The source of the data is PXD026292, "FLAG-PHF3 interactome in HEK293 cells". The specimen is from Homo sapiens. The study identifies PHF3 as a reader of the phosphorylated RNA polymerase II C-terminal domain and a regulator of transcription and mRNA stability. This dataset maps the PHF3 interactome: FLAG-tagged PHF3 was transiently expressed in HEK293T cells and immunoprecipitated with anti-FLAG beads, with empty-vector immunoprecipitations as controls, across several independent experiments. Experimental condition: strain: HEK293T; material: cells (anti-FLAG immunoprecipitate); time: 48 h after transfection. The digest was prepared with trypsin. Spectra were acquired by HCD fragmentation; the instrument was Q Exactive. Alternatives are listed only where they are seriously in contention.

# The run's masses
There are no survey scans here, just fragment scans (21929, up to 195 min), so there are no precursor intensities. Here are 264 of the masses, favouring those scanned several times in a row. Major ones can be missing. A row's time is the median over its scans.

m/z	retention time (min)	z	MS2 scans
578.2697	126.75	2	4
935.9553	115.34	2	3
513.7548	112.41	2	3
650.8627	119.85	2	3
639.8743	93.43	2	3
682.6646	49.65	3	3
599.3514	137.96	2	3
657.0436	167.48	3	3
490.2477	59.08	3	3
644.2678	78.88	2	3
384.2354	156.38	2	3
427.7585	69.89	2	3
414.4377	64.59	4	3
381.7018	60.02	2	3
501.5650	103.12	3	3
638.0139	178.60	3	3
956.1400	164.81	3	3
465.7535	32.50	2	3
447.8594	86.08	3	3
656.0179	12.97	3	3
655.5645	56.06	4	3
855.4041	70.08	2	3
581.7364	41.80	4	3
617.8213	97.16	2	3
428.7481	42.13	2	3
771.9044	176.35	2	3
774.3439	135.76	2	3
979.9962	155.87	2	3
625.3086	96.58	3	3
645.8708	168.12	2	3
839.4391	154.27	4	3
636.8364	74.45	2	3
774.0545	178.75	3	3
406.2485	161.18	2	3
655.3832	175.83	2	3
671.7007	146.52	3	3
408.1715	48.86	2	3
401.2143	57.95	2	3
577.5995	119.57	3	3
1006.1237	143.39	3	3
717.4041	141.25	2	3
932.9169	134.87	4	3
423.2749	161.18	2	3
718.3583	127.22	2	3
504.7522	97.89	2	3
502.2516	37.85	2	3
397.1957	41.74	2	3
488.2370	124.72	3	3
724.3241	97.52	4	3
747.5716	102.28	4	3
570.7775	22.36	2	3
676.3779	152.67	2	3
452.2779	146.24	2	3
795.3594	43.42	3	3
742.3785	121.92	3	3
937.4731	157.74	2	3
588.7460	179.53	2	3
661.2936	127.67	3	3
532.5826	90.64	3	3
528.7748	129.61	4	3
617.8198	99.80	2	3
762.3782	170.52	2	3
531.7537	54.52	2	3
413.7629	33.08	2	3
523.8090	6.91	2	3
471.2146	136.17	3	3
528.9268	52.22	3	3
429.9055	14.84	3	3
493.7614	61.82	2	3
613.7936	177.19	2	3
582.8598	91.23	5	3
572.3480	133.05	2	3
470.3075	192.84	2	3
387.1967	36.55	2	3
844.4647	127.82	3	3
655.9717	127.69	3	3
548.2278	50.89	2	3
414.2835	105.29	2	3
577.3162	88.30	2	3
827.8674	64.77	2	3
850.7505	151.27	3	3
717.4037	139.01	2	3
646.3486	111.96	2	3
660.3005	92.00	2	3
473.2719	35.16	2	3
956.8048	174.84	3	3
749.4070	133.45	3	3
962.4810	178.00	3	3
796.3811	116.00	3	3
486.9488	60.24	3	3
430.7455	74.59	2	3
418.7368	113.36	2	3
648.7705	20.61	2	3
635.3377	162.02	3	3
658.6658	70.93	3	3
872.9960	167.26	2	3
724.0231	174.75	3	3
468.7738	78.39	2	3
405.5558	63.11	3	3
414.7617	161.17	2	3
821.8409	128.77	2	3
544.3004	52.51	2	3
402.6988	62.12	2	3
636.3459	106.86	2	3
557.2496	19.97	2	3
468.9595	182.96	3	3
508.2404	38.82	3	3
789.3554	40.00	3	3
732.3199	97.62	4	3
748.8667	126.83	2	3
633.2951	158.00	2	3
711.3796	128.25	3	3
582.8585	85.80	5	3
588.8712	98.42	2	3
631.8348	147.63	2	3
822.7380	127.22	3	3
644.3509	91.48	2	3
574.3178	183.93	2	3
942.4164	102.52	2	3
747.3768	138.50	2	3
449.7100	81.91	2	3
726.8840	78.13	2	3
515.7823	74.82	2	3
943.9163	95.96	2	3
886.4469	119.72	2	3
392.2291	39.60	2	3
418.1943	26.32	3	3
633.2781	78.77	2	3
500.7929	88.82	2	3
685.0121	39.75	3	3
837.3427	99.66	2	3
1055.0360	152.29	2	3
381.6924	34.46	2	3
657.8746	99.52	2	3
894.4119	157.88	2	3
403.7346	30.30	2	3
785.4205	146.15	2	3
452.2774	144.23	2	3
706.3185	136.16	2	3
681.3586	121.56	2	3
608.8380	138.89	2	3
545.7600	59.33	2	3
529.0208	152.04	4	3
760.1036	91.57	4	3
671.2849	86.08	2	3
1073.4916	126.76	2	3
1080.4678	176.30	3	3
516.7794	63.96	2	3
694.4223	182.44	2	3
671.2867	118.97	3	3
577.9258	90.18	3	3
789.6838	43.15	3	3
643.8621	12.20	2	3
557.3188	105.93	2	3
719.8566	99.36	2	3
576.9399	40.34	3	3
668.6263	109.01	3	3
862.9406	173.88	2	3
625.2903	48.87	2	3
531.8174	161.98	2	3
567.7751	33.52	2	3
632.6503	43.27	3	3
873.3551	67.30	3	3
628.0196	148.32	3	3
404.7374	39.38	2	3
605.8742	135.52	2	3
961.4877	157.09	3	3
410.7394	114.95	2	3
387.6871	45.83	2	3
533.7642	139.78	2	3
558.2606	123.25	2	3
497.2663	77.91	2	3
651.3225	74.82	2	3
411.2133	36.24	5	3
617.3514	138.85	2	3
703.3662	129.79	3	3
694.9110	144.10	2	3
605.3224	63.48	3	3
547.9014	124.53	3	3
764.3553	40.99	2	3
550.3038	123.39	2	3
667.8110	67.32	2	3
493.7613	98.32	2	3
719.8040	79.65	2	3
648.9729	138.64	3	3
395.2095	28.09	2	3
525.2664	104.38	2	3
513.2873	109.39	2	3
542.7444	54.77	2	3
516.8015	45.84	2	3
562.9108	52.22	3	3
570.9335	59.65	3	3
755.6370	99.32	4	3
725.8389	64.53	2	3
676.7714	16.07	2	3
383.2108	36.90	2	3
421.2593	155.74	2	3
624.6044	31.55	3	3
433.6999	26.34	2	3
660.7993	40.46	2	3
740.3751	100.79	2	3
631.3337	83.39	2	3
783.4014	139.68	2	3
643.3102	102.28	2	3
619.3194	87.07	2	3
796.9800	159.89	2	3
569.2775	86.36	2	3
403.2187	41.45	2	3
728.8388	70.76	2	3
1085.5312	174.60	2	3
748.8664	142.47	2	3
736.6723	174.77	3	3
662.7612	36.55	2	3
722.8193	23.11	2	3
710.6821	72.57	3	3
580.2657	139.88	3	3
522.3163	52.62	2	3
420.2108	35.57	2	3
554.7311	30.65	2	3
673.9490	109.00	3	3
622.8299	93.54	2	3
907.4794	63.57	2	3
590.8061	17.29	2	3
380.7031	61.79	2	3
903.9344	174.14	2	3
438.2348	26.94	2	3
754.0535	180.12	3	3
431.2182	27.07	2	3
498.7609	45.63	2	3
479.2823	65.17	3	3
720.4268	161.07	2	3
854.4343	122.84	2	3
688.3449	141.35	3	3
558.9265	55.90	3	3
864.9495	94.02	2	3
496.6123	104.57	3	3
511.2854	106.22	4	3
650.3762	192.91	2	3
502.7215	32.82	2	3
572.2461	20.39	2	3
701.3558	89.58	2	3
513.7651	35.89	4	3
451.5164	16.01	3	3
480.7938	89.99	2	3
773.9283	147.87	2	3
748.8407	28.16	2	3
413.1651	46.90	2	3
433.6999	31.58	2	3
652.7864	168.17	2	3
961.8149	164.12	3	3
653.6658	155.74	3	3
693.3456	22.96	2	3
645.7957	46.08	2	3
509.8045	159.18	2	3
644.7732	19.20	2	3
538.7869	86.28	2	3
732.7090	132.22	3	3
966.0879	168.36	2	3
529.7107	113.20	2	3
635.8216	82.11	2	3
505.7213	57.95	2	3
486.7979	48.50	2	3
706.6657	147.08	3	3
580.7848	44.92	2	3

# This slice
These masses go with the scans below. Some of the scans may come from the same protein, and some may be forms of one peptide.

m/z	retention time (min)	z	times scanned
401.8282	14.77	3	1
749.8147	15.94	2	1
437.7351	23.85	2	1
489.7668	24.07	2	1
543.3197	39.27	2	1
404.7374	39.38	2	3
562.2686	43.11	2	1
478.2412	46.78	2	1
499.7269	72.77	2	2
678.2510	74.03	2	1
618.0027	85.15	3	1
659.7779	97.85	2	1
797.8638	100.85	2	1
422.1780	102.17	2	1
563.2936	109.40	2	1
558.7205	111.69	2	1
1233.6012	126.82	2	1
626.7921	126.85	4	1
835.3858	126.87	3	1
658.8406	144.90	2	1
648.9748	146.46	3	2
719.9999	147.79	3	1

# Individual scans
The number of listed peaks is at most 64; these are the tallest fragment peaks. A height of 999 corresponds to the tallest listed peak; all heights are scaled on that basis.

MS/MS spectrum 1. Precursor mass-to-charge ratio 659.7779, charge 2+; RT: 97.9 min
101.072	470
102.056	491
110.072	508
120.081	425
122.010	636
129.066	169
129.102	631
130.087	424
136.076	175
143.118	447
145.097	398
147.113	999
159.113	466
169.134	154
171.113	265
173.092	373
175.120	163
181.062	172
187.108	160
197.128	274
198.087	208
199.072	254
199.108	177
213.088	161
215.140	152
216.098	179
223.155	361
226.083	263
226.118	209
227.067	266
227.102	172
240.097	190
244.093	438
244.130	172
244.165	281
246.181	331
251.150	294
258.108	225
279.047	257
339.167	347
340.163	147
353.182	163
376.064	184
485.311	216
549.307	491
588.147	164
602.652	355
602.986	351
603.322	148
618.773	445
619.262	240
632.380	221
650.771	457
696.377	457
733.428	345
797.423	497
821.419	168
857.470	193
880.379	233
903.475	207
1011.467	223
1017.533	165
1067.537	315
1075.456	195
Interpreted peaks: 101.072 [a1], 102.056 [imm. E], 120.081 [imm. F], 129.102 [y1-H2O], 130.087 [y1-NH3], 147.113 [y1], 216.098 [a2], 226.083 [b2-H2O], 227.067 [b2-NH3], 244.093 [b2], 246.181 [y2], 376.064 [b3-NH3], 485.311 [y5-CH4SO], 549.307 [y5], 632.380 [y6-CH4SO], 650.771 [precursor-H2O++], 696.377 [y6], 733.428 [y7-CH4SO], 797.423 [y7], 1011.467 [y9-CH4SO], 1075.456 [y9]
Best hit: QDC(+45.99)ETFGM(+15.99)VVK (0.99)
Protein: Periphilin-1 (PPHLN1, Q8NEY8)

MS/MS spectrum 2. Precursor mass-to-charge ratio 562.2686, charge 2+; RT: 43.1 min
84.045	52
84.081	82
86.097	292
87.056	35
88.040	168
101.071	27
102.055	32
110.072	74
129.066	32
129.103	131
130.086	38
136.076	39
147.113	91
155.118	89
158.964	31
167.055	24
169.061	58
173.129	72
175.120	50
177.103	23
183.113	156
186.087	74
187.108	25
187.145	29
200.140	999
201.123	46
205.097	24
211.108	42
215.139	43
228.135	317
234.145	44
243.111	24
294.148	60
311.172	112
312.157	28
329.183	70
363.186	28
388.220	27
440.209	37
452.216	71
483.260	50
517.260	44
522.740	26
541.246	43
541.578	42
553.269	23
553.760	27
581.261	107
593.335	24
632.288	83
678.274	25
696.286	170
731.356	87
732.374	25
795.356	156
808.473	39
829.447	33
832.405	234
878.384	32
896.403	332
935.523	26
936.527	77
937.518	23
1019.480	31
Interpreted peaks: 84.045 [imm. E-H2O], 84.081 [imm. K-NH3], 86.097 [imm. L/I], 87.056 [a1], 88.040 [imm. D], 102.055 [imm. E], 129.103 [y1-H2O], 130.086 [y1-NH3], 147.113 [y1], 173.129 [int(TV-CO)], 183.113 [int(TV-H2O)], 187.145 [int(LT-CO)], 200.140 [a2], 201.123 [int(TV)], 211.108 [b2-NH3], 215.139 [int(LT)], 228.135 [b2], 294.148 [y2], 311.172 [b3-H2O], 312.157 [b3-NH3], 329.183 [b3], 388.220 [y4-CH4SO], 452.216 [y4], 517.260 [y5-CH4SO], 553.269 [precursor-H2O++], 553.760 [precursor-NH3++], 581.261 [y5], 632.288 [y6-CH4SO], 678.274 [y6-H2O], 696.286 [y6], 731.356 [y7-CH4SO], 795.356 [y7], 832.405 [y8-CH4SO], 896.403 [y8]
Best hit: NLTVDEGTM(+15.99)K (0.99)
Protein: Hydroxyacylglutathione hydrolase, mitochondrial (HAGH, Q16775)

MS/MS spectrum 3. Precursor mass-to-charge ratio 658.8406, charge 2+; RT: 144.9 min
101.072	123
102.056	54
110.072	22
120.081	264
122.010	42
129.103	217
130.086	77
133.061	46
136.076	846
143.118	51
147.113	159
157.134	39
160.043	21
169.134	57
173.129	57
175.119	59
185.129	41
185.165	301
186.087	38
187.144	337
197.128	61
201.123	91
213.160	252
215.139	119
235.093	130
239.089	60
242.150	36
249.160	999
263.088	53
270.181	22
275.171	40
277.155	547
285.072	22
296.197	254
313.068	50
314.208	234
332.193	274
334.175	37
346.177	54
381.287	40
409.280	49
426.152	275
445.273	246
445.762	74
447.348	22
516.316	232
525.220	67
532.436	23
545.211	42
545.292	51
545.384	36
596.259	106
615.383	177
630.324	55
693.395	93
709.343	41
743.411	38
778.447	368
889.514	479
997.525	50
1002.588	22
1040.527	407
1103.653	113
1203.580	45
Interpreted peaks: 101.072 [imm. Q], 129.103 [y1-H2O], 130.086 [y1-NH3], 136.076 [imm. Y], 147.113 [y1], 157.134 [int(AI-CO)], 185.129 [int(AI)], 186.087 [int(GQ)], 235.093 [int(C(+45.99)I-CO)], 242.150 [int(AIG)], 249.160 [a2], 263.088 [int(C(+45.99)I)], 275.171 [y2], 277.155 [b2], 285.072 [int(YC(+45.99)-CO)], 313.068 [int(YC(+45.99))], 332.193 [y3], 334.175 [int(YVA)], 426.152 [b3], 445.273 [y4], 516.316 [y5], 525.220 [int(C(+45.99)IYV)], 615.383 [y6], 778.447 [y7], 1040.527 [y9]
Best hit: LYC(+45.99)IYVAIGQK (0.99)
Protein: ATP synthase F(1) complex subunit alpha, mitochondrial (ATP5F1A, P25705)

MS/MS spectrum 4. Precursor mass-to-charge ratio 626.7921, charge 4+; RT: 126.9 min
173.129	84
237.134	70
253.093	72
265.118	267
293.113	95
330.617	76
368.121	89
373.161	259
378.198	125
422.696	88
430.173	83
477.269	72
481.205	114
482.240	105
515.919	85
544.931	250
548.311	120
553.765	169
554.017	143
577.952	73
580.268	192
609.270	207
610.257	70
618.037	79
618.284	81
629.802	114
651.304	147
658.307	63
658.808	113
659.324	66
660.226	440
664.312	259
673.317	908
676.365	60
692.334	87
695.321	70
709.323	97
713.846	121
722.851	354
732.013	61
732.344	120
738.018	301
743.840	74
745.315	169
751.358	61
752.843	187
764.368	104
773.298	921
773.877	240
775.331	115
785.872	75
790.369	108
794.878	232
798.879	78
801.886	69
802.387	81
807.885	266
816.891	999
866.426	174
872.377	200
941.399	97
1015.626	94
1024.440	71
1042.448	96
Interpreted peaks: nothing assigned
Best hit: no confident match

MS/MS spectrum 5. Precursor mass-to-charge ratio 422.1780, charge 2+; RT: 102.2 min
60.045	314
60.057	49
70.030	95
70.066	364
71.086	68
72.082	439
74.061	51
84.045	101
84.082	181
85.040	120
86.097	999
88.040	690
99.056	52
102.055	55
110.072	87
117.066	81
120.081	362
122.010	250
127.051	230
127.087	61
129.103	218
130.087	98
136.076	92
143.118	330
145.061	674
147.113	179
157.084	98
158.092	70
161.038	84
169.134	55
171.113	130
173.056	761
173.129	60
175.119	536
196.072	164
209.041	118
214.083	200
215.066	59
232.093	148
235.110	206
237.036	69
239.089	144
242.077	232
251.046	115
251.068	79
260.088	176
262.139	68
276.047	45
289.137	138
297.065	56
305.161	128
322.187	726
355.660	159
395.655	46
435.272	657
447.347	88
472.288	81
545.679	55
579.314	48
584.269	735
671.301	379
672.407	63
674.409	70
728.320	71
Interpreted peaks: 60.045 [imm. S], 86.097 [imm. L/I], 88.040 [a1], 120.081 [imm. F], 145.061 [a2], 158.092 [y1-NH3], 173.056 [b2], 175.119 [y1], 209.041 [int(SC(+45.99)-CO)], 232.093 [a3], 237.036 [int(SC(+45.99))], 242.077 [b3-H2O], 260.088 [b3], 305.161 [y2-NH3], 322.187 [y2], 355.660 [y6-H2O++], 435.272 [y3], 584.269 [y4], 671.301 [y5], 728.320 [y6]
Best hit: DGSC(+45.99)LFR (0.99)
Protein: OTU domain-containing protein 4 (OTUD4, Q01804)

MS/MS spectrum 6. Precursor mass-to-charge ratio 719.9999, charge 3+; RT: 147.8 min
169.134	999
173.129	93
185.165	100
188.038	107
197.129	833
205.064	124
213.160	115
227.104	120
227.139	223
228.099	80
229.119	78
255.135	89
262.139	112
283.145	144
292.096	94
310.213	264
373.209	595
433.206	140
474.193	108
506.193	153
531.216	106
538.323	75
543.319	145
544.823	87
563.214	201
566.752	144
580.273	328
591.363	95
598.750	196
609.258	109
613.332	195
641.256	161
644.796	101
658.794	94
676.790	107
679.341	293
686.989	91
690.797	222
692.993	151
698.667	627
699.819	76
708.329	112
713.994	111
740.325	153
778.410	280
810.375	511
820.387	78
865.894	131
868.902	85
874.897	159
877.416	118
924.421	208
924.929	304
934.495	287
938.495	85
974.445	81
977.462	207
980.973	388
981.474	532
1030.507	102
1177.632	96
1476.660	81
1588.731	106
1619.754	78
Interpreted peaks: 205.064 [b2], 228.099 [b3-CH4SO], 262.139 [y2], 292.096 [b3], 433.206 [y4], 580.273 [y5], 679.341 [y6], 698.667 [precursor-CH4SO+++], 713.994 [precursor-H2O+++], 778.410 [y7], 820.387 [y15++], 868.902 [y16-NH3++], 877.416 [y16++], 934.495 [y9], 977.462 [y18++]
Best hit: GM(+15.99)SLNLEPDNVGVVVFGNDK with a potassium ion in place of a proton (+37.956 Da) (unlocalised) (0.90)
Protein: ATP synthase F(1) complex subunit alpha, mitochondrial (ATP5F1A, P25705)

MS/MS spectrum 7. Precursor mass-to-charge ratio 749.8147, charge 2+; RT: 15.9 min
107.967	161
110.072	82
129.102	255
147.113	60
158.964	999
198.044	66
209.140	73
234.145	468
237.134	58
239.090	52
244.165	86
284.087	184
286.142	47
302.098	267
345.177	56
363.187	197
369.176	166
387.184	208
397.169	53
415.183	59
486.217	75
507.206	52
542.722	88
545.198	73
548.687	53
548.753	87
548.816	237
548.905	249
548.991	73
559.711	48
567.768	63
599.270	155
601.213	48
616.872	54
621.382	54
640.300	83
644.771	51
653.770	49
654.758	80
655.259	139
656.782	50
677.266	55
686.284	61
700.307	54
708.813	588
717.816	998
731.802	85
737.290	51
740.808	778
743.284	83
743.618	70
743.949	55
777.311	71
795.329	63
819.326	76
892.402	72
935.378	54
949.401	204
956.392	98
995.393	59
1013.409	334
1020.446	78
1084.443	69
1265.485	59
Interpreted peaks: 110.072 [imm. H], 129.102 [y1-H2O], 147.113 [y1], 234.145 [y2], 284.087 [b3-H2O], 286.142 [int(GDL)], 302.098 [b3], 345.177 [y3-H2O], 363.187 [y3], 387.184 [a4], 397.169 [b4-H2O], 415.183 [b4], 486.217 [b5], 507.206 [y9++], 542.722 [y10++], 559.711 [b11-H2O++], 599.270 [y11++], 640.300 [y6-CH4SO], 656.782 [y12++], 686.284 [y6-H2O], 717.816 [precursor-CH4SO++], 740.808 [precursor-H2O++], 777.311 [b8-H2O], 795.329 [b8], 819.326 [y7], 935.378 [b10-CH4SO], 956.392 [y8], 995.393 [y9-H2O], 1013.409 [y9], 1020.446 [y10-CH4SO], 1084.443 [y10], 1265.485 [b12]
Best hit: EGDLAGHDM(+15.99)GHESK (0.99)
Protein: Dachshund homolog 1 (DACH1, Q9UI36)

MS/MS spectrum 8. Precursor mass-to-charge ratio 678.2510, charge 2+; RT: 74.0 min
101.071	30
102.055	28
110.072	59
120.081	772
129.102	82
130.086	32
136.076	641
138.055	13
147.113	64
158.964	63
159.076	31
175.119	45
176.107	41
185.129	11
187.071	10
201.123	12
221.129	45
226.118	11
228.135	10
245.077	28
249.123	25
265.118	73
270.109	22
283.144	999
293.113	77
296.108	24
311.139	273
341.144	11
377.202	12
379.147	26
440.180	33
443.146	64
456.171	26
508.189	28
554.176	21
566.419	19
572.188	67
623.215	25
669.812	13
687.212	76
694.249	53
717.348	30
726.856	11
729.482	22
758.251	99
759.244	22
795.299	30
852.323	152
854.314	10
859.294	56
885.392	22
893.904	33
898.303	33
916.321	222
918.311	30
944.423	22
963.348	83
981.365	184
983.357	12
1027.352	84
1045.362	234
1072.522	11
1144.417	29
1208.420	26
Interpreted peaks: 102.055 [imm. E], 120.081 [imm. F], 129.102 [y1-H2O], 130.086 [y1-NH3], 136.076 [imm. Y], 147.113 [y1], 159.076 [int(GT)], 187.071 [int(EG)], 245.077 [int(DE)], 265.118 [int(YE-CO)], 283.144 [a2], 293.113 [int(YE)], 296.108 [y2], 311.139 [b2], 379.147 [y3-CH4SO], 440.180 [b3], 443.146 [y3], 508.189 [y4-CH4SO], 554.176 [y4-H2O], 572.188 [y4], 623.215 [y5-CH4SO], 687.212 [y5], 694.249 [y6-CH4SO], 758.251 [y6], 795.299 [y7-CH4SO], 852.323 [y8-CH4SO], 859.294 [y7], 898.303 [y8-H2O], 916.321 [y8], 981.365 [y9-CH4SO], 1027.352 [y9-H2O], 1045.362 [y9], 1208.420 [y10]
Best hit: FYEGTADEM(+15.99)C(+45.99)K (0.99)
Protein: Hydroxyacylglutathione hydrolase, mitochondrial (HAGH, Q16775)

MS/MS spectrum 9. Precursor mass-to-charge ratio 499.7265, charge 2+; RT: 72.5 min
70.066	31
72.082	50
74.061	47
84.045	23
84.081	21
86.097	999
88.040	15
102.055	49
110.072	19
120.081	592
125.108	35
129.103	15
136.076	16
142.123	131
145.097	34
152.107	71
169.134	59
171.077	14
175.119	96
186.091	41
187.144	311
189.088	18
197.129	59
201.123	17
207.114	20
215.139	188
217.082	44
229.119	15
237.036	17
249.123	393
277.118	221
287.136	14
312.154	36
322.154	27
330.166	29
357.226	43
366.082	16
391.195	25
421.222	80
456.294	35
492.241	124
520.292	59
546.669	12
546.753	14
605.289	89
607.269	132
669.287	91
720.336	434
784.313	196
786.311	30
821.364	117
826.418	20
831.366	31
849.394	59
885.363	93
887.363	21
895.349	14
Interpreted peaks: 72.082 [imm. V], 74.061 [imm. T], 86.097 [imm. L/I], 88.040 [imm. D], 175.119 [y1], 187.144 [a2], 189.088 [int(TD-CO)], 197.129 [b2-H2O], 215.139 [b2], 217.082 [int(TD)], 312.154 [b3-H2O], 322.154 [y2], 330.166 [b3], 357.226 [y3-CH4SO], 366.082 [int(TDC(+45.99))], 421.222 [y3], 456.294 [y4-CH4SO], 520.292 [y4], 605.289 [y5-CH4SO], 669.287 [y5], 784.313 [y6], 821.364 [y7-CH4SO], 885.363 [y7]
Best hit: LTDC(+45.99)VVM(+15.99)R (0.99)
Protein: Heterogeneous nuclear ribonucleoprotein A1 (HNRNPA1, P09651) (or a close relative)
Probable co-eluting peptide: FELDTSER [z=2] - 277.118 [b2], 391.195 [y3], 492.241 [y4], 607.269 [y5], 849.394 [y7]

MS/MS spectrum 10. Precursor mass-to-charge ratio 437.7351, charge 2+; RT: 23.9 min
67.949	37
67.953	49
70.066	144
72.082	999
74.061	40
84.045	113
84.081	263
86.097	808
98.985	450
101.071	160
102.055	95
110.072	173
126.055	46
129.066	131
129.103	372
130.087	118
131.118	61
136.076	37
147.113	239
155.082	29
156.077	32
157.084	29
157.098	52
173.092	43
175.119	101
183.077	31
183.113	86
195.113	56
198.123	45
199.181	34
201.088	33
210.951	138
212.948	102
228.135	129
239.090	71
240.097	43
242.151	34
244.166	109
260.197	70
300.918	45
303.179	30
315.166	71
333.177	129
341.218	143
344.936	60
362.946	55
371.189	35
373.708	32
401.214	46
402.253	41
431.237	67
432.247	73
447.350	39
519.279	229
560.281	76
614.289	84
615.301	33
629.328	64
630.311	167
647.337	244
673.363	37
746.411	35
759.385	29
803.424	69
Interpreted peaks: 72.082 [imm. V], 84.045 [imm. E-H2O], 84.081 [imm. K-NH3], 101.071 [a2], 102.055 [imm. E], 129.066 [b2], 129.103 [y1-H2O], 130.087 [y1-NH3], 147.113 [y1], 228.135 [b3], 315.166 [y3-H2O], 333.177 [y3], 373.708 [y7++], 432.247 [y4], 519.279 [y5], 629.328 [y6-H2O], 630.311 [y6-NH3], 647.337 [y6], 746.411 [y7], 803.424 [y8]
Best hit: AGVQSVGEK (0.99)
Protein: Zinc finger CCCH domain-containing protein 18 (ZC3H18, Q86VM9)

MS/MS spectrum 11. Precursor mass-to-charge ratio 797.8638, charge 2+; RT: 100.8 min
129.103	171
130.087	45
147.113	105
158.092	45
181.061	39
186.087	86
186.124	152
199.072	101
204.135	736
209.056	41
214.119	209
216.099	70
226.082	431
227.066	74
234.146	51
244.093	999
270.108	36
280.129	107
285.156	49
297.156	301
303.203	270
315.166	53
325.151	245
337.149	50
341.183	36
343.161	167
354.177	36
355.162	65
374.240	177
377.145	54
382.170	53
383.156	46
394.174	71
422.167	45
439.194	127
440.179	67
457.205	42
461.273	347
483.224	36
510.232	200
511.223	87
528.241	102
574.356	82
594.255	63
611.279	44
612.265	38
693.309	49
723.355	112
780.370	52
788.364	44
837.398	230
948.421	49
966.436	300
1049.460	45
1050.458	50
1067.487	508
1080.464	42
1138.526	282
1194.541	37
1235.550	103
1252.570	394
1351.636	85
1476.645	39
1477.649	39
Interpreted peaks: 129.103 [y1-H2O], 130.087 [y1-NH3], 147.113 [y1], 158.092 [int(NA-CO)], 186.087 [int(NA)], 186.124 [y2-H2O], 204.135 [y2], 214.119 [int(NV)], 216.099 [a2], 226.082 [b2-H2O], 227.066 [b2-NH3], 244.093 [b2], 285.156 [int(VNA)], 303.203 [y3], 315.166 [a3], 325.151 [b3-H2O], 343.161 [b3], 374.240 [y4], 439.194 [b4-H2O], 440.179 [b4-NH3], 457.205 [b4], 461.273 [y5], 510.232 [b5-H2O], 528.241 [b5], 574.356 [y6], 611.279 [b6-H2O], 612.265 [b6-NH3], 723.355 [y7], 837.398 [y8], 948.421 [y9-H2O], 966.436 [y9], 1050.458 [y10-NH3], 1067.487 [y10], 1138.526 [y11], 1235.550 [y12-NH3], 1252.570 [y12], 1351.636 [y13]
Best hit: ENVNATENC(+45.99)ISAVGK (0.99)
Protein: Importin-5 (IPO5, O00410)

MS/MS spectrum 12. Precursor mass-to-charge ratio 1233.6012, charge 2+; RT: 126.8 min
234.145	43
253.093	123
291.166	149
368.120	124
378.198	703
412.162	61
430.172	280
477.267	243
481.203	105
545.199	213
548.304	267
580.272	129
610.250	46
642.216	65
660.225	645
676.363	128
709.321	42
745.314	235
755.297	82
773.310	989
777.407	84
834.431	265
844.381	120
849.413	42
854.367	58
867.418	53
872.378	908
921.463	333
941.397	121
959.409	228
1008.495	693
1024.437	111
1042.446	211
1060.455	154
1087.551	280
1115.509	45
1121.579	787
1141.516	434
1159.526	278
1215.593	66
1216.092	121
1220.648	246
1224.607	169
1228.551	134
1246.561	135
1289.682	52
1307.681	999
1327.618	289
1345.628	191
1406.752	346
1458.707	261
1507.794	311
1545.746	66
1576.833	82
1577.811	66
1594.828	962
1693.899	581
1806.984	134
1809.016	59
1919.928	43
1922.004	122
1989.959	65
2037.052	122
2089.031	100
Interpreted peaks: 234.145 [y2], 253.093 [int(HD)], 291.166 [y3], 368.120 [int(HDD)], 378.198 [y4], 412.162 [b3-H2O], 430.172 [b3], 477.267 [y5], 481.203 [int(HDDI)], 545.199 [b4], 548.304 [y6], 642.216 [b5-H2O], 660.225 [b5], 676.363 [y7], 745.314 [a6], 755.297 [b6-H2O], 773.310 [b6], 777.407 [y8], 834.431 [y9], 844.381 [a7], 854.367 [b7-H2O], 872.378 [b7], 921.463 [y10], 941.397 [b8-H2O], 959.409 [b8], 1008.495 [y11], 1042.446 [b9-H2O], 1060.455 [b9], 1087.551 [y22++], 1121.579 [y12], 1141.516 [b10-H2O], 1159.526 [b10], 1220.648 [y13], 1224.607 [precursor-H2O++], 1228.551 [b11-H2O], 1246.561 [b11], 1307.681 [y14], 1327.618 [b12-H2O], 1345.628 [b12], 1406.752 [y15], 1458.707 [b13], 1507.794 [y16], 1545.746 [b14], 1577.811 [y17-NH3], 1594.828 [y17], 1693.899 [y18], 1806.984 [y19], 1922.004 [y20], 2037.052 [y21]
Best hit: YEHDDIVSTVSVLSSGTQAVSGSK (0.99)
Protein: Methylosome protein WDR77 (WDR77, Q9BQA1)

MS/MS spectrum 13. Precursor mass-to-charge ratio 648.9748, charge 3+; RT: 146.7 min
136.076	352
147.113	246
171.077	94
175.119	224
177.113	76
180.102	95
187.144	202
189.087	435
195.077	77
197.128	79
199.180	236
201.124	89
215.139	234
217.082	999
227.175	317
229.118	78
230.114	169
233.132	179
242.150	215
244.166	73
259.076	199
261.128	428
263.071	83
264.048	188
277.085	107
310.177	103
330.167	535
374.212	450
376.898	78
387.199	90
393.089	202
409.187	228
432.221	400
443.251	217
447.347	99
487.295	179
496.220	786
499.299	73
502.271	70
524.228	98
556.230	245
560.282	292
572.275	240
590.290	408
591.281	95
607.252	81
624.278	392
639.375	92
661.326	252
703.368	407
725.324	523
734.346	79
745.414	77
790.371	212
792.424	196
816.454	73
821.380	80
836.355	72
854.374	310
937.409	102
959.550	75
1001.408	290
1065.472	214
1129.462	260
Interpreted peaks: 175.119 [y1], 189.087 [a2], 217.082 [b2], 330.167 [b3], 409.187 [y3], 432.221 [y4-CH4SO], 443.251 [b4], 496.220 [y4], 560.282 [y5-CH4SO], 607.252 [y5-NH3], 624.278 [y5], 661.326 [y6-CH4SO], 725.324 [y6], 790.371 [y7-CH4SO], 836.355 [y7-H2O], 854.374 [y7]
Best hit: SELLMIIQM(+31.99)ETQSSM(+15.99)R (0.90)
Protein: Importin-5 (IPO5, O00410)

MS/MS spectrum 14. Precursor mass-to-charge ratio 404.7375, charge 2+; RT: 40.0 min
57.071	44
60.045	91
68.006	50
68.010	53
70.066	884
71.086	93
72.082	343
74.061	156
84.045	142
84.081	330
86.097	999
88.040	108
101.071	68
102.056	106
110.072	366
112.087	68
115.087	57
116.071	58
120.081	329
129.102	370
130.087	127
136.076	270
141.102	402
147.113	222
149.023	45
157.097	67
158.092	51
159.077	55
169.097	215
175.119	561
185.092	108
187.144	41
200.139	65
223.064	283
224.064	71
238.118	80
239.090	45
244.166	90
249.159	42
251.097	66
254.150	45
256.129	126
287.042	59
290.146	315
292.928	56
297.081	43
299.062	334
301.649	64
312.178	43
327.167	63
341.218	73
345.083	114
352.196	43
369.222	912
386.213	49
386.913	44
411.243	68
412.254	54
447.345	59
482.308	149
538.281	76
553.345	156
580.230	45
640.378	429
Interpreted peaks: 60.045 [imm. S], 70.066 [imm. P], 86.097 [imm. L/I], 112.087 [imm. R-NH3], 141.102 [a2], 157.097 [int(PS-CO)], 158.092 [y1-NH3], 159.077 [int(SA)], 169.097 [b2], 175.119 [y1], 185.092 [int(PS)], 238.118 [b3-H2O], 256.129 [b3], 312.178 [y6-NH3++], 327.167 [b4], 352.196 [y3-NH3], 369.222 [y3], 482.308 [y4], 553.345 [y5], 640.378 [y6]
Best hit: APSALPPR (0.99)
Protein: OTU domain-containing protein 4 (OTUD4, Q01804)

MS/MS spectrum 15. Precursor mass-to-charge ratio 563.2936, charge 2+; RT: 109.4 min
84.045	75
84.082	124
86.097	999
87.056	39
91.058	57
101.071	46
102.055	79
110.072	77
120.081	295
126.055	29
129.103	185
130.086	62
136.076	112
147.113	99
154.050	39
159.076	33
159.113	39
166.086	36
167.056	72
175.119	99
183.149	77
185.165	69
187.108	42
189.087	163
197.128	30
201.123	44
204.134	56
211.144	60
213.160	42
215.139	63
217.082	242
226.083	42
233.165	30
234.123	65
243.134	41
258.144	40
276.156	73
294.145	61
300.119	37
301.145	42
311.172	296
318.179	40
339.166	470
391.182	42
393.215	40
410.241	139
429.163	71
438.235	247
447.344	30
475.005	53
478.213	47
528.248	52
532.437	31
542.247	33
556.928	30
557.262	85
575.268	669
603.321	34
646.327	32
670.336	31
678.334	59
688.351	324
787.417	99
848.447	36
Interpreted peaks: 84.045 [a1], 84.082 [imm. K-NH3], 86.097 [imm. L/I], 87.056 [imm. N], 101.071 [imm. Q], 102.055 [imm. E], 129.103 [y1-H2O], 130.086 [y1-NH3], 147.113 [y1], 183.149 [int(LP-CO)], 185.165 [int(IV-CO)], 211.144 [int(LP)], 213.160 [int(IV)], 226.083 [b2], 258.144 [y2-H2O], 276.156 [y2], 300.119 [int(PSD)], 311.172 [a3], 339.166 [b3], 391.182 [y3], 410.241 [a4], 429.163 [int(PSDE)], 438.235 [b4], 478.213 [y4], 557.262 [y5-H2O], 575.268 [y5], 670.336 [y6-H2O], 688.351 [y6], 787.417 [y7]
Best hit: (-17.03)-QNIVLPSDEK (0.99)
Protein: OTU domain-containing protein 4 (OTUD4, Q01804)

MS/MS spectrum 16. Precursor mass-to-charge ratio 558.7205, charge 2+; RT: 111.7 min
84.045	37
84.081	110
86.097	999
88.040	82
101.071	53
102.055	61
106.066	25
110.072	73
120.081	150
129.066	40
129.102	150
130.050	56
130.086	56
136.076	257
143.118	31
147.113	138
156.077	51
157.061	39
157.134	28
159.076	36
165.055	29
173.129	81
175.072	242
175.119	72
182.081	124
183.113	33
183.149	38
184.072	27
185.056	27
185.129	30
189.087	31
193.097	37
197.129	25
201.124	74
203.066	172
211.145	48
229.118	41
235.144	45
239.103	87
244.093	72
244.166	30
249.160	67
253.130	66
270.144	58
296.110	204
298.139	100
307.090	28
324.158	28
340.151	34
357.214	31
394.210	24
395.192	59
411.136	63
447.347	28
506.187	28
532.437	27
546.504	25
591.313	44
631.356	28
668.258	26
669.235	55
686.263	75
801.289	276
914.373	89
Interpreted peaks: 84.045 [imm. Q-NH3], 84.081 [imm. K-NH3], 86.097 [imm. L/I], 88.040 [a1], 101.071 [imm. Q], 120.081 [imm. F], 129.102 [y1-H2O], 130.086 [y1-NH3], 147.113 [y1], 173.129 [int(SL-CO)], 175.072 [a2], 183.113 [int(SL-H2O)], 185.056 [b2-H2O], 201.124 [int(SL)], 203.066 [b2], 229.118 [int(LD)], 244.093 [int(DQ)], 296.110 [y2], 298.139 [b3-H2O], 411.136 [y3], 506.187 [int(DQFD)], 668.258 [y5-H2O], 669.235 [y5-NH3], 686.263 [y5], 801.289 [y6], 914.373 [y7]
Best hit: DSLDQFDC(+45.99)K (0.99)
Protein: Exportin-5 (XPO5, Q9HAV4)

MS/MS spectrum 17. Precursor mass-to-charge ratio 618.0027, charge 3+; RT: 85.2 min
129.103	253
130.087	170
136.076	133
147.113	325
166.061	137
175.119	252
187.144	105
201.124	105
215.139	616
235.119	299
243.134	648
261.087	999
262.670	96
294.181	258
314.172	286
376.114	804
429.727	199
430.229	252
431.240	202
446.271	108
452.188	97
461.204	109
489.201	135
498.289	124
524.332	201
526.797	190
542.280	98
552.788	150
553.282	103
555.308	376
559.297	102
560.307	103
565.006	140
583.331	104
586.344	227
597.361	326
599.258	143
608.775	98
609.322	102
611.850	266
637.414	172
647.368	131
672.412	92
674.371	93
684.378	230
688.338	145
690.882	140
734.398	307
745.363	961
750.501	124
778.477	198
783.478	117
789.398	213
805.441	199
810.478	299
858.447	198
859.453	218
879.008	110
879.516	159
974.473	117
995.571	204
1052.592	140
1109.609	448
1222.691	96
Interpreted peaks: 175.119 [y1], 215.139 [a2], 243.134 [b2], 314.172 [b3], 446.271 [y4], 498.289 [y9++], 526.797 [y10++], 555.308 [y11++], 583.331 [y5], 611.850 [y12++], 647.368 [y13++], 684.378 [y6], 690.882 [y14++], 734.398 [y15++], 805.441 [y17++], 995.571 [y9], 1052.592 [y10], 1109.609 [y11], 1222.691 [y12]
Best hit: LEAASSALGGPTLTHAVTR (0.99)
Protein: Ubiquitin carboxyl-terminal hydrolase 24 (USP24, Q9UPU5)

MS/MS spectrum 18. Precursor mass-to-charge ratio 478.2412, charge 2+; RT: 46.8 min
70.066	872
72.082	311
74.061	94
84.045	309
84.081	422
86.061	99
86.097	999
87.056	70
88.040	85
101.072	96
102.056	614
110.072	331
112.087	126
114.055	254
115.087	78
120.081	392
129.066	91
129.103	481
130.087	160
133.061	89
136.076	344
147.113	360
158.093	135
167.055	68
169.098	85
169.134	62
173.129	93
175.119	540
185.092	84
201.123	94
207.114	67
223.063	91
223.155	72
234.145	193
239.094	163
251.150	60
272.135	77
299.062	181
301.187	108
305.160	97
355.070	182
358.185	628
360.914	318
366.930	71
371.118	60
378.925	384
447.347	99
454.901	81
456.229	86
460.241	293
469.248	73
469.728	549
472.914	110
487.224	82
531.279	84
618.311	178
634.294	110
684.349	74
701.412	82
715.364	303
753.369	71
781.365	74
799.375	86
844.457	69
Interpreted peaks: 74.061 [imm. T], 87.056 [imm. N], 88.040 [imm. D], 112.087 [imm. R-NH3], 120.081 [imm. F], 158.093 [y1-NH3], 175.119 [y1], 272.135 [b2], 305.160 [y2-NH3], 358.185 [a3], 469.728 [precursor-NH3++], 487.224 [b4], 634.294 [b5], 684.349 [y5], 753.369 [a6], 781.365 [b6], 799.375 [y6]
Best hit: RDNTFFR (0.98)
Protein: Periphilin-1 (PPHLN1, Q8NEY8)

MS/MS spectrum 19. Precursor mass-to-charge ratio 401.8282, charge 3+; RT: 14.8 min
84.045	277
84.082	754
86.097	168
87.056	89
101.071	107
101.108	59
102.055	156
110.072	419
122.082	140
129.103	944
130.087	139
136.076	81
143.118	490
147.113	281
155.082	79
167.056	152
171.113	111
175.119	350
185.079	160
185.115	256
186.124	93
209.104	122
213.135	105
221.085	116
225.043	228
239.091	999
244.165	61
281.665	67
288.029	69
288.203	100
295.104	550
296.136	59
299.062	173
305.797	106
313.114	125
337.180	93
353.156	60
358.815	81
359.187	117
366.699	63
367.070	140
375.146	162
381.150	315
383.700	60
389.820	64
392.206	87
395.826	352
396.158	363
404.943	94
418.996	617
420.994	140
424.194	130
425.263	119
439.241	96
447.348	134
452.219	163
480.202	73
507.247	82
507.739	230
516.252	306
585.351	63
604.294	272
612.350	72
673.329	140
Interpreted peaks: 84.045 [imm. E-H2O], 86.097 [imm. L/I], 102.055 [a1], 110.072 [imm. H], 175.119 [y1], 213.135 [y3++], 281.665 [y4++], 288.203 [y2], 358.815 [y8+++], 395.826 [precursor-H2O+++], 396.158 [precursor-NH3+++], 425.263 [y3], 480.202 [y7++]
Best hit: EDTEEHHLR and a calcium ion in place of two protons (+37.947 Da), position not fixed by the fragments (0.50)
Protein: Heterogeneous nuclear ribonucleoprotein A1 (HNRNPA1, P09651) (or a close relative), if the peptide is right

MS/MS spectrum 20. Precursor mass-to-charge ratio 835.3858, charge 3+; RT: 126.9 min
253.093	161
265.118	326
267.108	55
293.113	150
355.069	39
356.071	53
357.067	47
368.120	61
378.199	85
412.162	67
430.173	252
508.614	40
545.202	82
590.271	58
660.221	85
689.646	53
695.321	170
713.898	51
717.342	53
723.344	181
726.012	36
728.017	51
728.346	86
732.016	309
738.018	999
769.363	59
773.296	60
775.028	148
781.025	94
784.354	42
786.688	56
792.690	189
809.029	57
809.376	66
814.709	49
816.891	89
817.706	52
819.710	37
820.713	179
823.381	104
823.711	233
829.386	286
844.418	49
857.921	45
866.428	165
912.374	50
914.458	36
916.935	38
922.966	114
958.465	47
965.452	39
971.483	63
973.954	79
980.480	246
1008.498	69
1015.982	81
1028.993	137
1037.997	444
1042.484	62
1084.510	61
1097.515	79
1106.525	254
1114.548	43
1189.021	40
Interpreted peaks: nothing assigned
Best hit: no reliable match

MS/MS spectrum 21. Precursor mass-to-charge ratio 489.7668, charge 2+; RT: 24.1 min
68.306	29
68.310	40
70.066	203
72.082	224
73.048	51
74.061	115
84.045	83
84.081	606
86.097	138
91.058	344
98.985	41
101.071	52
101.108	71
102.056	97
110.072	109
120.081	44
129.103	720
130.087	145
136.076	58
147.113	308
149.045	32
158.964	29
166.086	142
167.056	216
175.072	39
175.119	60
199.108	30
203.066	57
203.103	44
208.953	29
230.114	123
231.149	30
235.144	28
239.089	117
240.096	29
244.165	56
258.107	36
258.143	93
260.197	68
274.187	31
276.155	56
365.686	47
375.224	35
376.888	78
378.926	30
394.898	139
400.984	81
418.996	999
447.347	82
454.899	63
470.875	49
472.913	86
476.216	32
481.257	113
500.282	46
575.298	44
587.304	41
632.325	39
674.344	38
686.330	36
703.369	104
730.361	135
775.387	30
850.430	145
Interpreted peaks: 72.082 [imm. V], 84.045 [imm. E-H2O], 84.081 [imm. K-NH3], 101.071 [imm. Q], 101.108 [a1], 102.056 [imm. E], 120.081 [imm. F], 129.103 [y1-H2O], 130.087 [y1-NH3], 147.113 [y1], 258.143 [y2-H2O], 276.155 [y2], 375.224 [y3], 481.257 [precursor-NH3++], 575.298 [y5], 686.330 [y6-NH3], 850.430 [y7]
Best hit: KFQEAVEK (0.99)
Protein: Endoplasmic reticulum mannosyl-oligosaccharide 1,2-alpha-mannosidase (MAN1B1, Q9UKM7)

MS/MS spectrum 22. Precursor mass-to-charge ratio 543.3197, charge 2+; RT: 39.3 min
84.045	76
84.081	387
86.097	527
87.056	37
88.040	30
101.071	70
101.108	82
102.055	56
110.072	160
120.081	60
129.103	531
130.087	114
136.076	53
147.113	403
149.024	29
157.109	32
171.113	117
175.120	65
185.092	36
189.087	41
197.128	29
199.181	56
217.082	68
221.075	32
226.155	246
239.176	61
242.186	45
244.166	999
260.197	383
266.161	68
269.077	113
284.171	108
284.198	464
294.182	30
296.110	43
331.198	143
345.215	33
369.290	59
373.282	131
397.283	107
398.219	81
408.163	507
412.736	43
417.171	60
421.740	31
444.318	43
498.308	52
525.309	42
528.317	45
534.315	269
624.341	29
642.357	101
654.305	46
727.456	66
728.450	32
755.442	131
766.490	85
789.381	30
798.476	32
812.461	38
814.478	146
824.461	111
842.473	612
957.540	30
Interpreted peaks: 84.045 [imm. E-H2O], 84.081 [imm. K-NH3], 86.097 [imm. L/I], 101.108 [imm. K], 102.055 [imm. E], 129.103 [y1-H2O], 130.087 [y1-NH3], 147.113 [y1], 185.092 [int(SP)], 226.155 [y2-H2O], 244.166 [y2], 266.161 [y5++], 331.198 [y3], 412.736 [b8-H2O++], 421.740 [b8++], 498.308 [b4], 534.315 [precursor-H2O++], 624.341 [b6-H2O], 642.357 [b6], 755.442 [b7], 814.478 [a8], 824.461 [b8-H2O], 842.473 [b8]
Best hit: RVIEGSLSPK (0.99)
Protein: SURP and G-patch domain-containing protein 2 (SUGP2, Q8IX01)

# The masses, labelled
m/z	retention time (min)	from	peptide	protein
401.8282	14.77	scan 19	EDTEEHHLR with a calcium ion in place of two protons (+37.947 Da) (unlocalised) (only a guess)	HNRNPA1 (or a close relative), if the peptide is right
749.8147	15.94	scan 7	EGDLAGHDM(+15.99)GHESK	DACH1
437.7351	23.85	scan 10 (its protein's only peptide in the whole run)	AGVQSVGEK	ZC3H18 (rests on one peptide)
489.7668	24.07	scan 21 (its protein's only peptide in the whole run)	KFQEAVEK	MAN1B1 (rests on one peptide)
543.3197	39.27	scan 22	RVIEGSLSPK	SUGP2
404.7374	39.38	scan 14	APSALPPR	OTUD4
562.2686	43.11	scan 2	NLTVDEGTM(+15.99)K	HAGH
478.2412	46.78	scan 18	RDNTFFR	PPHLN1
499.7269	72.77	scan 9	LTDC(+45.99)VVM(+15.99)R	HNRNPA1 (or a close relative)
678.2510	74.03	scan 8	FYEGTADEM(+15.99)C(+45.99)K	HAGH
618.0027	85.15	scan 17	LEAASSALGGPTLTHAVTR	USP24
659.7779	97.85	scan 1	QDC(+45.99)ETFGM(+15.99)VVK	PPHLN1
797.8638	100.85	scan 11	ENVNATENC(+45.99)ISAVGK	IPO5
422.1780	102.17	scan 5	DGSC(+45.99)LFR	OTUD4
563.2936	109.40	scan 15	(-17.03)-QNIVLPSDEK	OTUD4
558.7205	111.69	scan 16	DSLDQFDC(+45.99)K	XPO5
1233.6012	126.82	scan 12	YEHDDIVSTVSVLSSGTQAVSGSK	WDR77
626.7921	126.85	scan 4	unassigned	-
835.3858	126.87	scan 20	unassigned	-
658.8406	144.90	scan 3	LYC(+45.99)IYVAIGQK	ATP5F1A
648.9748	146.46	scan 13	SELLMIIQM(+31.99)ETQSSM(+15.99)R	IPO5
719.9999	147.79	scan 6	GM(+15.99)SLNLEPDNVGVVVFGNDK with a potassium ion in place of a proton (+37.956 Da) (unlocalised)	ATP5F1A

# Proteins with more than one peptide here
- Scans 1 and 18: 2 peptides of Periphilin-1 (PPHLN1, Q8NEY8). These scans cover residues 125-131 and 307-317 of its 458 residues.
- Scans 2 and 8: 2 peptides of Hydroxyacylglutathione hydrolase, mitochondrial (HAGH, Q16775). These scans cover residues 41-50 and 192-202 of its 308 residues.
- Scans 3 and 6: 2 peptides of ATP synthase F(1) complex subunit alpha, mitochondrial (ATP5F1A, P25705). These scans cover residues 104-123 and 242-252 of its 553 residues.
- Scans 5, 14 and 15: 3 peptides of OTU domain-containing protein 4 (OTUD4, Q01804). These scans cover residues 42-48, 373-380 and 878-887 of its 1114 residues.
- Scans 11 and 13: 2 peptides of Importin-5 (IPO5, O00410). These scans cover residues 91-106 and 964-978 of its 1097 residues.